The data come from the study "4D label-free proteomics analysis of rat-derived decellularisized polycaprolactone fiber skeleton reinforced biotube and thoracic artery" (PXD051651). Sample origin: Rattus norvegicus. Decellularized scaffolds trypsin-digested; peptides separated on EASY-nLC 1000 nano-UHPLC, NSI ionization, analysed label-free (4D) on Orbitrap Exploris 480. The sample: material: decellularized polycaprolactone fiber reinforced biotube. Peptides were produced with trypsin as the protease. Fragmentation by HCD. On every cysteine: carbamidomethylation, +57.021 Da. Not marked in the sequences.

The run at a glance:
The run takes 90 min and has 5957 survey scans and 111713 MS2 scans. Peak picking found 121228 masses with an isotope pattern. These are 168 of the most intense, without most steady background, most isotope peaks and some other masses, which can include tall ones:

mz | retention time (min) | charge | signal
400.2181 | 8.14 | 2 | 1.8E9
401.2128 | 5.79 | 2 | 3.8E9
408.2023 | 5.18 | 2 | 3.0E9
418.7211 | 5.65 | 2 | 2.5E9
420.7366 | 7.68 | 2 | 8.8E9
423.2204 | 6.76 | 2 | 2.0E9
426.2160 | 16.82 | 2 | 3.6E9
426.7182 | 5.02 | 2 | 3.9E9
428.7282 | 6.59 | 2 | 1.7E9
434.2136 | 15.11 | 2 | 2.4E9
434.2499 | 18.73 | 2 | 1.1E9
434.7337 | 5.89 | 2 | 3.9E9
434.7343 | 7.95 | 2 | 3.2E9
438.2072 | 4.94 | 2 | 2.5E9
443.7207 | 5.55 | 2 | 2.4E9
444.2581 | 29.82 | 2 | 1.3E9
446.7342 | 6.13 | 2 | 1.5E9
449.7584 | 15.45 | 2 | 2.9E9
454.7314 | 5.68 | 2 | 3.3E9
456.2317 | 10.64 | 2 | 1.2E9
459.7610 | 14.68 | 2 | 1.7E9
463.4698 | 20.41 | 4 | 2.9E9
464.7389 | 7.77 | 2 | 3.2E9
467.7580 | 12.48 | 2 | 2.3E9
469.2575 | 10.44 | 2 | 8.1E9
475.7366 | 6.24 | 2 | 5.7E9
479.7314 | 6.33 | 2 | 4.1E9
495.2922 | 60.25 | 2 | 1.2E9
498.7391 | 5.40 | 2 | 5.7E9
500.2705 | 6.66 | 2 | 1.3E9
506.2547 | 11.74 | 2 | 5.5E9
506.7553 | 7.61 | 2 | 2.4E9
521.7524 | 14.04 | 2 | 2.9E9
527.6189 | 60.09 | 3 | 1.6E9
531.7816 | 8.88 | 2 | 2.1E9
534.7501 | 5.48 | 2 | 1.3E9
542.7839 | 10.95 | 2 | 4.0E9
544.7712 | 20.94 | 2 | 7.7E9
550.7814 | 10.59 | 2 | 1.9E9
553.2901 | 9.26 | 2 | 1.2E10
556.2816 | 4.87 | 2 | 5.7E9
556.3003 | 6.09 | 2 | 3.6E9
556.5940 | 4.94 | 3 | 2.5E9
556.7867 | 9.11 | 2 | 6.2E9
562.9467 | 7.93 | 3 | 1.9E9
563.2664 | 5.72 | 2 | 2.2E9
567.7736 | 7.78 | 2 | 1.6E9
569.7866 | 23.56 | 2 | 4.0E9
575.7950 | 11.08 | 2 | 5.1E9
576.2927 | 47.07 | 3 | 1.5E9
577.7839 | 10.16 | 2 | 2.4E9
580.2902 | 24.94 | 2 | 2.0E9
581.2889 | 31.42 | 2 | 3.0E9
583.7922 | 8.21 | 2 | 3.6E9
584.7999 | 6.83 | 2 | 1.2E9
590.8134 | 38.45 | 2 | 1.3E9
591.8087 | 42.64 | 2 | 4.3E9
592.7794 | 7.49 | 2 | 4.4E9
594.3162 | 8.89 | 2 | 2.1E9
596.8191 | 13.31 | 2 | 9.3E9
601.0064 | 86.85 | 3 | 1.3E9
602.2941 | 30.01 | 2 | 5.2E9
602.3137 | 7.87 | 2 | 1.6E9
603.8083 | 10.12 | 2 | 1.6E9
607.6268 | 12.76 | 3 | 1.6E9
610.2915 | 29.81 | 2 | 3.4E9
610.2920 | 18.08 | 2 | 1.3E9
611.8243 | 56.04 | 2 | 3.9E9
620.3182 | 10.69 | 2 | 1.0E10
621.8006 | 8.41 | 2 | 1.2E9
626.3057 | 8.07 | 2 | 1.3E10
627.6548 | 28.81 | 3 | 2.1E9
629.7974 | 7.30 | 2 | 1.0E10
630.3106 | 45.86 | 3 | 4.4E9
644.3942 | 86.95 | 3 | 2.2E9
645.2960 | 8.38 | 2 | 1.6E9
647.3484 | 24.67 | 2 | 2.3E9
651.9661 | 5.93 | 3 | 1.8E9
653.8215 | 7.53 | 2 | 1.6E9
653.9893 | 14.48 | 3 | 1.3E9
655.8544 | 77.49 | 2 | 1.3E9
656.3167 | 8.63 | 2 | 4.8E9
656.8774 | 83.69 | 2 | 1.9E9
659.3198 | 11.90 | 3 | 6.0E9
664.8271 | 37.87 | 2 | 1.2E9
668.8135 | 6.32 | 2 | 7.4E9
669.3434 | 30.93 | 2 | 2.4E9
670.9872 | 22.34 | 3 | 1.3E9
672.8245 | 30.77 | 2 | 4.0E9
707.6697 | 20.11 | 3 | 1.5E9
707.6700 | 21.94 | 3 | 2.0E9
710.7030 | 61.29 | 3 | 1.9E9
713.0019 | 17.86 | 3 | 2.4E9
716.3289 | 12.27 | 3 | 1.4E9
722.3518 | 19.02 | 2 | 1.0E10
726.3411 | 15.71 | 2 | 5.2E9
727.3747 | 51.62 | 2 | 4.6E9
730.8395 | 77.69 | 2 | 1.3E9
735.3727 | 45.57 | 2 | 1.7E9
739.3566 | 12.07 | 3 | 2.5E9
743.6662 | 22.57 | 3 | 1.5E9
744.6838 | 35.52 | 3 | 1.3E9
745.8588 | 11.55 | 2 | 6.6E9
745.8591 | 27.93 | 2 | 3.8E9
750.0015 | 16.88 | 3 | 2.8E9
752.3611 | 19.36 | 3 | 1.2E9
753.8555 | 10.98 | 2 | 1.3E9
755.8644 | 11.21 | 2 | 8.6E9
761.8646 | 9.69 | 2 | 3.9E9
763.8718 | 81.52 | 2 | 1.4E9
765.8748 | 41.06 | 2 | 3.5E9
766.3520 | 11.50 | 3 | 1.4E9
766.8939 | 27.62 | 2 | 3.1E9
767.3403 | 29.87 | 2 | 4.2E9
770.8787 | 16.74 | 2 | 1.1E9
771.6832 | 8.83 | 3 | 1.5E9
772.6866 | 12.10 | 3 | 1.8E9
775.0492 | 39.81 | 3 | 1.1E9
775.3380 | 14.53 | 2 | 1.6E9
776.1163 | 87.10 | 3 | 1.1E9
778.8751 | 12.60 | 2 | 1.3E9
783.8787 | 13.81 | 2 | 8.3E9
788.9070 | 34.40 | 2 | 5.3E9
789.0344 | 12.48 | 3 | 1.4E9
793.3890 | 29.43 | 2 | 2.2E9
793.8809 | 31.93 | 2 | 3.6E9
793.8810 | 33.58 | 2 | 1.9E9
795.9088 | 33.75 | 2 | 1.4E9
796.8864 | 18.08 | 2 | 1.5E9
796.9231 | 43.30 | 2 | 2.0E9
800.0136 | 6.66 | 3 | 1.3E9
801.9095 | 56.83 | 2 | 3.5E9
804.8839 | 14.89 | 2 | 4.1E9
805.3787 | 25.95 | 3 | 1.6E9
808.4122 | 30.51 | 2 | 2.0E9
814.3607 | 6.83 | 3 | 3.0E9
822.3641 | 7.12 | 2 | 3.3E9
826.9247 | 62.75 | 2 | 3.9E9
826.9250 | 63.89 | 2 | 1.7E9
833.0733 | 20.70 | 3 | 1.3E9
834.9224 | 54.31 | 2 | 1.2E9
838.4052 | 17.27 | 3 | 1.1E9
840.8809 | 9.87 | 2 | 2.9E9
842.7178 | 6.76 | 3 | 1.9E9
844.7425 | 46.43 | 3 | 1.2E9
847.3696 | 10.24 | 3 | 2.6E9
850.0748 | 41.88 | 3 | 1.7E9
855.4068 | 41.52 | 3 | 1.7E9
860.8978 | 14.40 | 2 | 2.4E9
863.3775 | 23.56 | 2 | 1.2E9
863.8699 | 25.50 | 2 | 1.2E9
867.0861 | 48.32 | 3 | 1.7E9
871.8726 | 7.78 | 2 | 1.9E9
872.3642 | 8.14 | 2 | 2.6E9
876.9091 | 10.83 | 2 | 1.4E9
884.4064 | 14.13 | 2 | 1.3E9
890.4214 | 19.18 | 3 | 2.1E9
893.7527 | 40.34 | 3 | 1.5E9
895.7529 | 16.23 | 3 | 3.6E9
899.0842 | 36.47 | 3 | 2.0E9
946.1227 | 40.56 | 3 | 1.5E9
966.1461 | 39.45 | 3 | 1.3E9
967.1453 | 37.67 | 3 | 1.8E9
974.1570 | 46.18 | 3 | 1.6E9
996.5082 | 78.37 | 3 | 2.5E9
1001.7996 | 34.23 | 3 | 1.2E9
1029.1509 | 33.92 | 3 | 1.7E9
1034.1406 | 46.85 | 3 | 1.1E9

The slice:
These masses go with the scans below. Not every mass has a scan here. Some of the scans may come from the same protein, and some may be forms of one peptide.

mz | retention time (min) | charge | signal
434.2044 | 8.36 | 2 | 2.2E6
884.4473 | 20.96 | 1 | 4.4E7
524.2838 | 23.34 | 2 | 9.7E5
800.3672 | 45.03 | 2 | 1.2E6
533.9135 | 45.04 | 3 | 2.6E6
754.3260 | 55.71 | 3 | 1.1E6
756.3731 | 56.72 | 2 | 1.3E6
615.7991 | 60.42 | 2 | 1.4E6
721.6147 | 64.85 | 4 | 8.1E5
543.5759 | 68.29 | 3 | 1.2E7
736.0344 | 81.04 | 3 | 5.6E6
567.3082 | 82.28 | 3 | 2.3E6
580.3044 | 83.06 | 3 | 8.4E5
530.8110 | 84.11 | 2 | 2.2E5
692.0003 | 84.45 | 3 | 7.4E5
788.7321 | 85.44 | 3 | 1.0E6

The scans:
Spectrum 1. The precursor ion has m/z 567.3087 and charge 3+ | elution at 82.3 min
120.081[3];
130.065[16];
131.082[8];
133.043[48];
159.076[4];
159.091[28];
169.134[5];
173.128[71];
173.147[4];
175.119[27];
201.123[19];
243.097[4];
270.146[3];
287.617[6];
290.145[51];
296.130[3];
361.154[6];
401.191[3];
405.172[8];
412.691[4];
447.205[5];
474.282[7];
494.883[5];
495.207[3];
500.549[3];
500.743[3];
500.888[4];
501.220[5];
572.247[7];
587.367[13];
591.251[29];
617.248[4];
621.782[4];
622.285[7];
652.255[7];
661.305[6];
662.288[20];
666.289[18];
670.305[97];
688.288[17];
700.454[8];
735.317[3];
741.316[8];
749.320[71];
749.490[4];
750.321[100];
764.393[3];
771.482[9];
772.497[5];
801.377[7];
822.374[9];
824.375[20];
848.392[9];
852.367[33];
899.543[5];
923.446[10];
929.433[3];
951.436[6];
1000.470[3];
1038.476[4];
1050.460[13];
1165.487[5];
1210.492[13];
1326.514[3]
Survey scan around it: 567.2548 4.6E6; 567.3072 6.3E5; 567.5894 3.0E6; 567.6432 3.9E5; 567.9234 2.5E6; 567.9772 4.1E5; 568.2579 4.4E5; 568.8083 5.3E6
First choice: SRDEEALQALIWLR
Confidence: 90%
Source protein: Solute carrier family 2 member 6 (Slc2a6, A0ABK0LPG5)
Fragment assignments:
* 175.12 = y1
* 474.28 = y3
* 587.37 = y4
* 700.45 = y5
* 771.48 = y6
* 899.54 = y7
* 617.25 = b5
* 688.29 = b6
* 801.38 = b7
* 401.19 = b7²⁺
* 929.43 = b8
* 1000.47 = b9
* 500.74 = b9²⁺
* 159.09 = imm(W)

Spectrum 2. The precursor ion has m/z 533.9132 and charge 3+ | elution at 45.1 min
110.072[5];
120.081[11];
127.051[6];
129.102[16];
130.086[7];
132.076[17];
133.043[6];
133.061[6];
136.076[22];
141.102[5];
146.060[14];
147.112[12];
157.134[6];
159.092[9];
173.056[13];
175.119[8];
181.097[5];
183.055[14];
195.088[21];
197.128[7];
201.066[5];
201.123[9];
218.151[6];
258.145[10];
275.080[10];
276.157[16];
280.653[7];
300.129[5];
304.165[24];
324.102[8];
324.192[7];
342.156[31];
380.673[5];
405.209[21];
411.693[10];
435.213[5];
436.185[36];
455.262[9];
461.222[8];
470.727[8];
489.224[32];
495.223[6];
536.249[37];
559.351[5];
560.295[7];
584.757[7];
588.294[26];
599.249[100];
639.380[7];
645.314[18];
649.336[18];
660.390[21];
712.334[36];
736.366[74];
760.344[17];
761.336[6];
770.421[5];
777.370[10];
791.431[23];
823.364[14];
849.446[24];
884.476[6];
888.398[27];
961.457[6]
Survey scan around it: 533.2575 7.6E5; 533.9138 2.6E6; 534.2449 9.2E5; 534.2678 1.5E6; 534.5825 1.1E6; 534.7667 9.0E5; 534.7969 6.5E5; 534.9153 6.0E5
First choice: GHFFVGDQIYCEK
Confidence: 99%
Source protein: PDZ and LIM domain protein 1 (Pdlim1, P52944)
Fragment assignments:
* 147.11 = y1
* 276.16 = y2
* 436.19 = y3
* 599.25 = y4
* 300.13 = y4²⁺
* 712.33 = y5
* 195.09 = b2
* 342.16 = b3
* 489.22 = b4
* 588.29 = b5
* 645.31 = b6
* 760.34 = b7
* 380.67 = b7²⁺
* 888.40 = b8
* 129.10 = y1-H2O
* 130.09 = y1-NH3
* 258.15 = y2-H2O
* 823.36 = y6-NH3
* 411.69 = y6-H2O²⁺
* 560.30 = a5
* 173.06 = int(GD)
* 304.17 = int(FVG)
* 324.10 = int(YC)
* 110.07 = imm(H)
* 120.08 = imm(F)
* 133.04 = imm(C(cam))
* 136.08 = imm(Y)

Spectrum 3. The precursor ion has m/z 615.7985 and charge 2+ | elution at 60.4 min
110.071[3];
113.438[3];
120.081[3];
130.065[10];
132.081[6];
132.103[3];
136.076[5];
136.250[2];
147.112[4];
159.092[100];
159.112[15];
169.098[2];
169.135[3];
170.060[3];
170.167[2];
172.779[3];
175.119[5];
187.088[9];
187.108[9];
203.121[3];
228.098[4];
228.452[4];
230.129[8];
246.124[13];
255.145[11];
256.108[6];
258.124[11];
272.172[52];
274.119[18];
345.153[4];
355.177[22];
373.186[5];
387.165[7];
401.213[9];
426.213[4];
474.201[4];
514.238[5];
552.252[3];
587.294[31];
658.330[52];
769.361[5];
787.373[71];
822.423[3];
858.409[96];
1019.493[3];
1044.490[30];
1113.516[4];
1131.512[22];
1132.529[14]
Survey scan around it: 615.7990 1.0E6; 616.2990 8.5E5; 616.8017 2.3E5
First choice: VSWAEAWEPR
Confidence: 99%
Source protein: Solute carrier family 2 member 6 (Slc2a6, A0ABK0LPG5)
Fragment assignments:
* 175.12 = y1
* 272.17 = y2
* 401.21 = y3
* 587.29 = y4
* 658.33 = y5
* 787.37 = y6
* 858.41 = y7
* 1044.49 = y8
* 1131.51 = y9
* 187.11 = b2
* 373.19 = b3
* 255.15 = y2-NH3
* 769.36 = y6-H2O
* 514.24 = y8-NH3²⁺
* 1113.52 = y9-H2O
* 169.10 = b2-H2O
* 355.18 = b3-H2O
* 426.21 = b4-H2O
* 159.11 = a2
* 230.13 = int(WA-CO)
* 246.12 = int(SW-CO)
* 256.11 = int(SW-H2O)
* 258.12 = int(WA)
* 274.12 = int(SW)
* 345.15 = int(SWA)
* 387.17 = int(WAE)
* 474.20 = int(SWAE)
* 159.09 = imm(W)

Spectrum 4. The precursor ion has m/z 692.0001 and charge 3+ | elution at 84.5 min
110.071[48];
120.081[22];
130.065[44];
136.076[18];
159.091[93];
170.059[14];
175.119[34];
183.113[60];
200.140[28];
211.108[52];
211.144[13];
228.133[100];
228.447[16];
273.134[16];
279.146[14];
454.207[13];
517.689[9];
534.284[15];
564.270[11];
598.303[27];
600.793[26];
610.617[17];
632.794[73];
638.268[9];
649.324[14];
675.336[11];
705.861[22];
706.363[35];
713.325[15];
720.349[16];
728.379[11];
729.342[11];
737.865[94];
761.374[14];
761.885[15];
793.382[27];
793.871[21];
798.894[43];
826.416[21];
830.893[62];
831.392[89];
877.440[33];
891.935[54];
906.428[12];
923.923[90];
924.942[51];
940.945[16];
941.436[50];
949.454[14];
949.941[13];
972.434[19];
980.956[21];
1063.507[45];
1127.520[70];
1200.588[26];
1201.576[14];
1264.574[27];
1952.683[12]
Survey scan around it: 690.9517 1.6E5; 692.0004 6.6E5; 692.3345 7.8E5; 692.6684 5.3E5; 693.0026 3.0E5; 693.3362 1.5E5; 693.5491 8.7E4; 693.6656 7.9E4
First choice: LNWGEPIHWDLDM[Oxidation]YIR
Confidence: 99%
Source protein: NADH dehydrogenase [ubiquinone] 1 beta subcomplex subunit 8, mitochondrial (Ndufb8, B2RYS8)
Fragment assignments:
* 175.12 = y1
* 598.30 = y4
* 713.33 = y5
* 826.42 = y6
* 941.44 = y7
* 1127.52 = y8
* 564.27 = y8²⁺
* 1264.57 = y9
* 632.79 = y9²⁺
* 737.87 = y11²⁺
* 830.89 = y13²⁺
* 923.92 = y14²⁺
* 980.96 = y15²⁺
* 228.13 = b2
* 877.44 = y7-CH4SO
* 1200.59 = y9-CH4SO
* 600.79 = y9-CH4SO²⁺
* 705.86 = y11-CH4SO²⁺
* 729.34 = y11-NH3²⁺
* 793.87 = y12-NH3²⁺
* 798.89 = y13-CH4SO²⁺
* 891.94 = y14-CH4SO²⁺
* 972.43 = y15-NH3²⁺
* 211.11 = b2-NH3
* 454.21 = b4-NH3
* 793.38 = b7-NH3
* 200.14 = a2
* 211.14 = int(PI)
* 534.28 = int(PIHW)
* 110.07 = imm(H)
* 136.08 = imm(Y)
* 159.09 = imm(W)
* 706.36 = y11-CH4SO²⁺+i
* 831.39 = y13²⁺+i

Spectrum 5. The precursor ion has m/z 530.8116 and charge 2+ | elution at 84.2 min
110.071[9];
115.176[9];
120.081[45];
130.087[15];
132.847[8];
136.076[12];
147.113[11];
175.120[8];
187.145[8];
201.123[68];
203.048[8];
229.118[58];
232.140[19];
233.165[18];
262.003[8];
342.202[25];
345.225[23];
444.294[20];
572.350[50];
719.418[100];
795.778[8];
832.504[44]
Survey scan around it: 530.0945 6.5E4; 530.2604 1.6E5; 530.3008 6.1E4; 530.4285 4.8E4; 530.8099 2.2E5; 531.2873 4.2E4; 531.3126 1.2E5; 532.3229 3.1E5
First choice: DLLFQVLGR
Confidence: 99%
Source protein: Phenylalanine--tRNA ligase beta subunit (Farsb, Q68FT7)
Fragment assignments:
* 175.12 = y1
* 232.14 = y2
* 345.23 = y3
* 444.29 = y4
* 572.35 = y5
* 719.42 = y6
* 832.50 = y7
* 229.12 = b2
* 342.20 = b3
* 201.12 = a2
* 120.08 = imm(F)

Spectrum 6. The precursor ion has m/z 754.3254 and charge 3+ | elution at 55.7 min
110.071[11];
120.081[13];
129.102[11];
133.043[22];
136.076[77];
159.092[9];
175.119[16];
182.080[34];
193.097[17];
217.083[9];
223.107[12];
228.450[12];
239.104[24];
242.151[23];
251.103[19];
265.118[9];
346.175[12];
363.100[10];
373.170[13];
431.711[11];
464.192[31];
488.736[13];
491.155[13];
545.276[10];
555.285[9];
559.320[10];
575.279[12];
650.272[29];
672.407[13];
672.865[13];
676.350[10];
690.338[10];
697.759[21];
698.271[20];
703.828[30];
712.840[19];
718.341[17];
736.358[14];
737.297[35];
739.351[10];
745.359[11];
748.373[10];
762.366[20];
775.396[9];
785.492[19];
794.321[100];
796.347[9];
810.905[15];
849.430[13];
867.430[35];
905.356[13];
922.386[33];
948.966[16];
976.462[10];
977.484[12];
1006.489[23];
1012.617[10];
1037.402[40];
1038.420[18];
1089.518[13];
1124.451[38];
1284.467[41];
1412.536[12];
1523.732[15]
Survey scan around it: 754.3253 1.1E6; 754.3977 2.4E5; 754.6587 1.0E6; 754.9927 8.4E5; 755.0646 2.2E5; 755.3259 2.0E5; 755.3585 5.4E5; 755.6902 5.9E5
First choice: YSISEGVIQCSDQGSWCER
Confidence: 99%
Source protein: Phospholipase A2 (Pla2g2d, Q5BK35)
Fragment assignments:
* 175.12 = y1
* 464.19 = y3
* 650.27 = y4
* 737.30 = y5
* 794.32 = y6
* 922.39 = y7
* 1037.40 = y8
* 1124.45 = y9
* 1284.47 = y10
* 1412.54 = y11
* 251.10 = b2
* 736.36 = b7
* 849.43 = b8
* 977.48 = b9
* 905.36 = y7-NH3
* 697.76 = y11-H2O²⁺
* 346.18 = b3-H2O
* 718.34 = b7-H2O
* 223.11 = a2
* 217.08 = int(SE)
* 242.15 = int(IQ)
* 363.10 = int(CSD)
* 373.17 = int(SEGV)
* 491.16 = int(QCSD)
* 133.04 = imm(C(cam))
* 136.08 = imm(Y)
* 159.09 = imm(W)

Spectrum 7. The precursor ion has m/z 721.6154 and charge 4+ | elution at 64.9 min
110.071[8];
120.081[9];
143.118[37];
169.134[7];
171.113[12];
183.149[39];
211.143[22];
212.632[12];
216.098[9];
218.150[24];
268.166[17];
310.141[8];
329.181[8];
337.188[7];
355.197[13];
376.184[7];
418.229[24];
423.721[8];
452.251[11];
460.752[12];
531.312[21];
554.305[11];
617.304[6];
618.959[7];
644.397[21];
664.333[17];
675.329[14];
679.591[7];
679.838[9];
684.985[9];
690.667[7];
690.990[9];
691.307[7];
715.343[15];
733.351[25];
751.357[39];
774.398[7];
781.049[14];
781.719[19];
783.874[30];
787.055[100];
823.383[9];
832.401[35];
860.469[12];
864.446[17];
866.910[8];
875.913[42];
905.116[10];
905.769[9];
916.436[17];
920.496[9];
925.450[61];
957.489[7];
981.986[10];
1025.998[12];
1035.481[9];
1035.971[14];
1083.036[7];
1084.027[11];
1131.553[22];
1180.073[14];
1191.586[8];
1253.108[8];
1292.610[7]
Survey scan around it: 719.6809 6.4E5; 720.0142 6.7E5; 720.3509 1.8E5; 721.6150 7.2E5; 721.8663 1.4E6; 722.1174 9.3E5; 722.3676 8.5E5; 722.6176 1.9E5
First choice: GLPLGSPPDSIVSPHHTSEDSELIAEAK
Confidence: 99%
Source protein: a variant or close relative of Utrophin (Utrn, G3V7L1)
Fragment assignments:
* 218.15 = y2
* 418.23 = y4
* 531.31 = y5
* 644.40 = y6
* 860.47 = y8
* 1191.59 = y11
* 1292.61 = y12
* 715.34 = y13²⁺
* 783.87 = y14²⁺
* 832.40 = y15²⁺
* 875.91 = y16²⁺
* 925.45 = y17²⁺
* 617.30 = y17³⁺
* 981.99 = y18²⁺
* 1083.04 = y20²⁺
* 1131.55 = y21²⁺
* 1180.07 = y22²⁺
* 787.06 = y22³⁺
* 905.12 = y26³⁺
* 171.11 = b2
* 268.17 = b3
* 675.33 = b20³⁺
* 329.18 = y3-H2O
* 957.49 = y9-H2O
* 823.38 = y15-H2O²⁺
* 866.91 = y16-H2O²⁺
* 916.44 = y17-H2O²⁺
* 143.12 = a2
* 183.15 = int(LP-CO)
* 211.14 = int(LP)
* 310.14 = int(PPD)
* 355.20 = int(PLGS)
* 452.25 = int(PLGSP)
* 110.07 = imm(H)

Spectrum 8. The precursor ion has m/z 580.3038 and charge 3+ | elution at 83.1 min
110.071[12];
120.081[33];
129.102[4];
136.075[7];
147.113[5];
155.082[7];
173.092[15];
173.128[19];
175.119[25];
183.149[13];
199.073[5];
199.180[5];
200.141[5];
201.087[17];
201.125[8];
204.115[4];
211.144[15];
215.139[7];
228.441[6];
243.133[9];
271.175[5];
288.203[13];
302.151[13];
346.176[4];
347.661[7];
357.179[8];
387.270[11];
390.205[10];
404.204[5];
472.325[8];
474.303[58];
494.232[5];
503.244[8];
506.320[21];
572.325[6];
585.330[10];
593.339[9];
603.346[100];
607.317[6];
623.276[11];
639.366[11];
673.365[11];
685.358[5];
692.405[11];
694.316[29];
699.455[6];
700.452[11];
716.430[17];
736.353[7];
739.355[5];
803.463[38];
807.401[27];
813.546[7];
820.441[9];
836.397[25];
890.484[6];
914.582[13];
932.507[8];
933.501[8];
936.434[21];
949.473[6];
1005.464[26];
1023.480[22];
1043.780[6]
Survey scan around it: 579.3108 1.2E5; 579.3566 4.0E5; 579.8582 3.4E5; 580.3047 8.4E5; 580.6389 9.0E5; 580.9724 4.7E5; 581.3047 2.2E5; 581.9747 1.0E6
First choice: AEAVHDALESLESVLR
Confidence: 99%
Source protein: Utrophin (Utrn, G3V7L1)
Fragment assignments:
* 175.12 = y1
* 288.20 = y2
* 387.27 = y3
* 474.30 = y4
* 603.35 = y5
* 716.43 = y6
* 803.46 = y7
* 932.51 = y8
* 201.09 = b2
* 623.28 = b6
* 694.32 = b7
* 347.66 = b7²⁺
* 807.40 = b8
* 404.20 = b8²⁺
* 936.43 = b9
* 1023.48 = b10
* 271.18 = y2-NH3
* 585.33 = y5-H2O
* 1005.46 = b10-H2O
* 173.09 = a2
* 173.13 = int(SL-CO)
* 201.13 = int(SL)
* 215.14 = int(LE-CO)
* 243.13 = int(LE)
* 110.07 = imm(H)

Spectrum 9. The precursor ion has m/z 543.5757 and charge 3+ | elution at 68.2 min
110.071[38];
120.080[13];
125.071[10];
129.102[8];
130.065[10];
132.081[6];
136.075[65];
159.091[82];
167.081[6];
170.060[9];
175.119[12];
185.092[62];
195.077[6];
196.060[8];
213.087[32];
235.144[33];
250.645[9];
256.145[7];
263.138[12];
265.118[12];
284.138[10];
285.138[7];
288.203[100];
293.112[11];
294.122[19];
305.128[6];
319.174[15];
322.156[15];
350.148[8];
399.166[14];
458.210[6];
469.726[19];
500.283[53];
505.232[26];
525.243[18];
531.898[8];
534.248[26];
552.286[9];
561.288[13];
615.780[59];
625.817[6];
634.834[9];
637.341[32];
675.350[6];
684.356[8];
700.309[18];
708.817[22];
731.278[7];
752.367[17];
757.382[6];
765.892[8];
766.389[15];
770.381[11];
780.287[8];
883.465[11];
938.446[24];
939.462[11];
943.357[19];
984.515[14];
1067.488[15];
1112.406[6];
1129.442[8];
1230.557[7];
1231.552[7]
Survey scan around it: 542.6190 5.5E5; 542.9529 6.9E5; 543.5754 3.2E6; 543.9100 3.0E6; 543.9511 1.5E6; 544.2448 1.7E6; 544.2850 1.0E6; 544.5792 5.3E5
First choice: DPWYEWDHPDLR
Confidence: 99%
Source protein: NADH dehydrogenase [ubiquinone] 1 beta subcomplex subunit 8, mitochondrial (Ndufb8, B2RYS8)
Fragment assignments:
* 175.12 = y1
* 288.20 = y2
* 500.28 = y4
* 250.65 = y4²⁺
* 637.34 = y5
* 319.17 = y5²⁺
* 752.37 = y6
* 938.45 = y7
* 469.73 = y7²⁺
* 1067.49 = y8
* 534.25 = y8²⁺
* 1230.56 = y9
* 615.78 = y9²⁺
* 708.82 = y10²⁺
* 505.23 = y11³⁺
* 213.09 = b2
* 399.17 = b3
* 1129.44 = b8
* 525.24 = y8-H2O²⁺
* 700.31 = y10-NH3²⁺
* 195.08 = b2-H2O
* 185.09 = a2
* 256.15 = int(PW-CO)
* 265.12 = int(YE-CO)
* 284.14 = int(PW)
* 293.11 = int(YE)
* 322.16 = int(WY-CO)
* 350.15 = int(WY)
* 110.07 = imm(H)
* 136.08 = imm(Y)
* 159.09 = imm(W)
* 1231.55 = y9+i

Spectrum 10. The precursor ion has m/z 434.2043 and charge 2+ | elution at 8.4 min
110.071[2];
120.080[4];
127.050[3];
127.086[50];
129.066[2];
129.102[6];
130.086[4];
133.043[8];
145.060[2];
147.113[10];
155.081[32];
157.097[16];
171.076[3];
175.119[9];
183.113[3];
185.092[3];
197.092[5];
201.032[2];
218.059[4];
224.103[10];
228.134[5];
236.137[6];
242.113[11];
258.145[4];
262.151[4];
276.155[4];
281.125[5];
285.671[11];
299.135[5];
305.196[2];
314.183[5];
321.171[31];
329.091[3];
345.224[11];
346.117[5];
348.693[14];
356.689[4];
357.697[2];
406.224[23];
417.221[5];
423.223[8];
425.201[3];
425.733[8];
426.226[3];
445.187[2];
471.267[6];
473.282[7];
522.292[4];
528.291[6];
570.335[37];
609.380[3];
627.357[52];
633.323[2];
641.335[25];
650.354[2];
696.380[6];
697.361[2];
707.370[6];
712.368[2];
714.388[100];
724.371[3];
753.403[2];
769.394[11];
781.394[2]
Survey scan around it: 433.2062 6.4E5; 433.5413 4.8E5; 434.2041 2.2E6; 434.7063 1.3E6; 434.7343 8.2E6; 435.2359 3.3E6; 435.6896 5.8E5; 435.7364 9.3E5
First choice: CGQVFEK
Confidence: 90%
Source protein: Large ribosomal subunit protein eL20 (Rpl18a, P62718)
Fragment assignments:
* 147.11 = y1
* 276.16 = y2
* 423.22 = y3
* 522.29 = y4
* 650.35 = y5
* 707.37 = y6
* 218.06 = b2
* 346.12 = b3
* 445.19 = b4
* 129.10 = y1-H2O
* 130.09 = y1-NH3
* 258.15 = y2-H2O
* 633.32 = y5-NH3
* 329.09 = b3-NH3
* 133.04 = a1
* 425.20 = prec-H2O²⁺
* 120.08 = imm(F)

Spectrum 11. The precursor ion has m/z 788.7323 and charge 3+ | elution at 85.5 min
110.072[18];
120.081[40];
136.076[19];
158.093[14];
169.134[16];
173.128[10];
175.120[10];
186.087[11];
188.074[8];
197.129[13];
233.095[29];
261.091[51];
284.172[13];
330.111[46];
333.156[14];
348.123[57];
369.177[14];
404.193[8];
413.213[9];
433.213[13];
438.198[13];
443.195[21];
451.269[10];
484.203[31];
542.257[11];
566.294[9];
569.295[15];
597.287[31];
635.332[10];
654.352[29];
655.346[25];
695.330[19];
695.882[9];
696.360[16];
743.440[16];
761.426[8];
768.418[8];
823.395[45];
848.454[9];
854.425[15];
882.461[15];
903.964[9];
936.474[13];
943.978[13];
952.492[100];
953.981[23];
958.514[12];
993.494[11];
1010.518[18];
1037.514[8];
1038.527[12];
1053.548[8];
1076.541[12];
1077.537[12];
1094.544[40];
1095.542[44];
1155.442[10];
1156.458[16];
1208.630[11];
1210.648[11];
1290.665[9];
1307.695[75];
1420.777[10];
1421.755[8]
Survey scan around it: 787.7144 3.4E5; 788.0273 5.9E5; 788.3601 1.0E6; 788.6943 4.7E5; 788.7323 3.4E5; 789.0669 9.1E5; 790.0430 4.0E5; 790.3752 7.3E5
First choice: MESLPVGDDLPSLQNLLEEHK
Confidence: 99%
Source protein: Utrophin (Utrn, G3V7L1)
Fragment assignments:
* 284.17 = y2
* 413.21 = y3
* 542.26 = y4
* 655.35 = y5
* 768.42 = y6
* 882.46 = y7
* 1010.52 = y8
* 1210.65 = y10
* 1307.70 = y11
* 654.35 = y11²⁺
* 1420.78 = y12
* 854.43 = y15²⁺
* 903.96 = y16²⁺
* 952.49 = y17²⁺
* 261.09 = b2
* 348.12 = b3
* 993.49 = y8-NH3
* 1290.67 = y11-NH3
* 943.98 = y17-NH3²⁺
* 330.11 = b3-H2O
* 443.20 = b4-H2O
* 233.10 = a2
* 169.13 = int(PV-CO)
* 197.13 = int(PV)
* 369.18 = int(PVGD)
* 484.20 = int(PVGDD)
* 597.29 = int(PVGDDL)
* 110.07 = imm(H)
Probably mixed in: NAFACFDEEAIGTIQEDYLR, 3+, precursor 788.03. Ions: y1 175.12, b2 186.09, b3 333.16, b4 404.19, y3 451.27, y4 566.29, y6 823.40, y7 936.47, y9 1094.54, b10 1155.44

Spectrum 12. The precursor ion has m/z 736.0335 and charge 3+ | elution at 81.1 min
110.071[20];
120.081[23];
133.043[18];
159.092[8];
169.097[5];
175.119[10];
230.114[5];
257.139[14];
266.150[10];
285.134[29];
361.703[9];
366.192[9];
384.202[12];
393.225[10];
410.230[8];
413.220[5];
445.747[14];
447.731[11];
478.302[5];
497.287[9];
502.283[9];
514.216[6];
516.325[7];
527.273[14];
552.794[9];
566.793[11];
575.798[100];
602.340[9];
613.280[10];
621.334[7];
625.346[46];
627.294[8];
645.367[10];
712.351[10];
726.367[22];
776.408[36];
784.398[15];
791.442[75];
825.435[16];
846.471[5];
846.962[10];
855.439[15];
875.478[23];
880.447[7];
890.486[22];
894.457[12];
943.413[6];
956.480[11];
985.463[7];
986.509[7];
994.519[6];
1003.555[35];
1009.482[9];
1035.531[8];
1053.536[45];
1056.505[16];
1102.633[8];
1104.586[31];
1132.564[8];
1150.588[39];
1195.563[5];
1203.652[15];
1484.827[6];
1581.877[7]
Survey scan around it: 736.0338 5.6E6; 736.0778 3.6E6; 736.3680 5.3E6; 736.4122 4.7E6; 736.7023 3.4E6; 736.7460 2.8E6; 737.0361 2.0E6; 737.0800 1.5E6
First choice: LPADTEVVCAPPTAYIDFAR
Confidence: 99%
Source protein: Triosephosphate isomerase (Tpi1, P48500)
Fragment assignments:
* 175.12 = y1
* 393.23 = y3
* 621.33 = y5
* 784.40 = y6
* 855.44 = y7
* 956.48 = y8
* 1053.54 = y9
* 527.27 = y9²⁺
* 1150.59 = y10
* 575.80 = y10²⁺
* 627.29 = b6
* 726.37 = b7
* 825.44 = b8
* 985.46 = b9
* 1056.51 = b10
* 1035.53 = y9-H2O
* 566.79 = y10-H2O²⁺
* 266.15 = int(APP)
* 514.22 = int(PADTE)
* 613.28 = int(PADTEV)
* 120.08 = imm(F)
* 133.04 = imm(C(cam))

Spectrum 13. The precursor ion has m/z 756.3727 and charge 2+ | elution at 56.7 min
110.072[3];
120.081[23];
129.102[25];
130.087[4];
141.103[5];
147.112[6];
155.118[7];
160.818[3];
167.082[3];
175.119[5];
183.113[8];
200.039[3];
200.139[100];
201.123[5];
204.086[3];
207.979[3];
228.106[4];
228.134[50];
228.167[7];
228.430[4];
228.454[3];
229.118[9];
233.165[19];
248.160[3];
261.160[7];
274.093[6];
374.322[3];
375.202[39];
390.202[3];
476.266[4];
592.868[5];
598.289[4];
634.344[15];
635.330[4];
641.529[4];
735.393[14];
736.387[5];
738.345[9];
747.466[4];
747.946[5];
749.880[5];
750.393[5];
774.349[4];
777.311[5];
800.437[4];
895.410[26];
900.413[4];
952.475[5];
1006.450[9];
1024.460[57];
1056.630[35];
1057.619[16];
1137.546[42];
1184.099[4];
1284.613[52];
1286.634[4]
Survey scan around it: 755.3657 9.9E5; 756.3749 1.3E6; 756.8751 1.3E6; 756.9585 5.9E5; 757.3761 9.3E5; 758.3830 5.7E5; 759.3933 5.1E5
First choice: NIFIECTGTDLTK
Confidence: 99%
Source protein: Phenylalanine--tRNA ligase beta subunit (Farsb, Q68FT7)
Fragment assignments:
* 147.11 = y1
* 248.16 = y2
* 476.27 = y4
* 634.34 = y6
* 735.39 = y7
* 895.41 = y8
* 1024.46 = y9
* 1137.55 = y10
* 1284.61 = y11
* 228.13 = b2
* 375.20 = b3
* 129.10 = y1-H2O
* 130.09 = y1-NH3
* 1006.45 = y9-H2O
* 200.14 = a2
* 201.12 = int(DL-CO)
* 229.12 = int(DL)
* 233.17 = int(IF-CO)
* 261.16 = int(IF)
* 390.20 = int(FIE)
* 120.08 = imm(F)

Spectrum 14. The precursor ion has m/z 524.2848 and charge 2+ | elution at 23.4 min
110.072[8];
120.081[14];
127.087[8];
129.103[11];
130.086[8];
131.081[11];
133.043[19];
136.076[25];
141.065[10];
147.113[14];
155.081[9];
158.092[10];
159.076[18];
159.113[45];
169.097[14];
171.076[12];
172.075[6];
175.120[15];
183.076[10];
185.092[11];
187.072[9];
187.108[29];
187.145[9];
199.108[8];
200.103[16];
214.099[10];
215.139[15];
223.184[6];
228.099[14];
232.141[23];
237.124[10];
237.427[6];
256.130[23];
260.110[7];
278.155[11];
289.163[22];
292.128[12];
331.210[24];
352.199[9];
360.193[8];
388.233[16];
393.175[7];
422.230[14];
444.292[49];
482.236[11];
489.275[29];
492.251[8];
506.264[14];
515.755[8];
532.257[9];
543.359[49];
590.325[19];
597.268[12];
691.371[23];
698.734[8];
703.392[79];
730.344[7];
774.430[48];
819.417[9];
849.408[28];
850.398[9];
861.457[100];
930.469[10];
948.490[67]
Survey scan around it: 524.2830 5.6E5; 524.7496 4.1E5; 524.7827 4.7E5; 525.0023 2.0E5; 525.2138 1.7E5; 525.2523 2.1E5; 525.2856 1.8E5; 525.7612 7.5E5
First choice: VSSACVLVGR
Confidence: 99%
Source protein: Protein FAM234A (Fam234a, Q5M7W6)
Fragment assignments:
* 175.12 = y1
* 232.14 = y2
* 331.21 = y3
* 444.29 = y4
* 543.36 = y5
* 703.39 = y6
* 352.20 = y6²⁺
* 774.43 = y7
* 861.46 = y8
* 948.49 = y9
* 187.11 = b2
* 158.09 = y1-NH3
* 422.23 = y8-H2O²⁺
* 930.47 = y9-H2O
* 169.10 = b2-H2O
* 256.13 = b3-H2O
* 159.11 = a2
* 131.08 = int(SA-CO)
* 141.07 = int(SA-H2O)
* 159.08 = int(SA)
* 133.04 = imm(C(cam))

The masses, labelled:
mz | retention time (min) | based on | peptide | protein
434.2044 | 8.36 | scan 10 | CGQVFEK | Rpl18a
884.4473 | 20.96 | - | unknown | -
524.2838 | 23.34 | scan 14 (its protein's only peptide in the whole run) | VSSACVLVGR | Fam234a (rests on one peptide)
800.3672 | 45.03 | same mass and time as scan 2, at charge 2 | GHFFVGDQIYCEK | Pdlim1
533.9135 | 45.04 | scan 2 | GHFFVGDQIYCEK | Pdlim1
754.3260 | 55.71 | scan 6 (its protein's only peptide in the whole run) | YSISEGVIQCSDQGSWCER | Pla2g2d (rests on one peptide)
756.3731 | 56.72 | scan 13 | NIFIECTGTDLTK | Farsb
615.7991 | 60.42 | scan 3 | VSWAEAWEPR | Slc2a6
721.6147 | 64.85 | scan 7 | GLPLGSPPDSIVSPHHTSEDSELIAEAK | a variant or close relative of Utrn
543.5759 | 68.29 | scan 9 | DPWYEWDHPDLR | Ndufb8
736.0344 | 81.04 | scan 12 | LPADTEVVCAPPTAYIDFAR | Tpi1
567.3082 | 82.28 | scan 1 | SRDEEALQALIWLR | Slc2a6
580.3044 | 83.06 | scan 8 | AEAVHDALESLESVLR | Utrn
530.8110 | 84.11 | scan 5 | DLLFQVLGR | Farsb
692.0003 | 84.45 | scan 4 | LNWGEPIHWDLDM[Oxidation]YIR | Ndufb8
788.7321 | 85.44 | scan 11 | MESLPVGDDLPSLQNLLEEHK | Utrn

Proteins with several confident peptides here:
- Scans 1 and 3: 2 peptides of Solute carrier family 2 member 6 (Slc2a6, A0ABK0LPG5). These scans cover residues 224-237 and 260-269 of its 497 residues.
- Scans 4 and 9: 2 peptides of NADH dehydrogenase [ubiquinone] 1 beta subcomplex subunit 8, mitochondrial (Ndufb8, B2RYS8). These scans cover residues 87-114 of its 186 residues.
- Scans 5 and 13: 2 peptides of Phenylalanine--tRNA ligase beta subunit (Farsb, Q68FT7). These scans cover residues 9-17 and 250-262 of its 589 residues.
- Scans 7, 8 and 11: 3 peptides of Utrophin (Utrn, G3V7L1) or of its close relatives.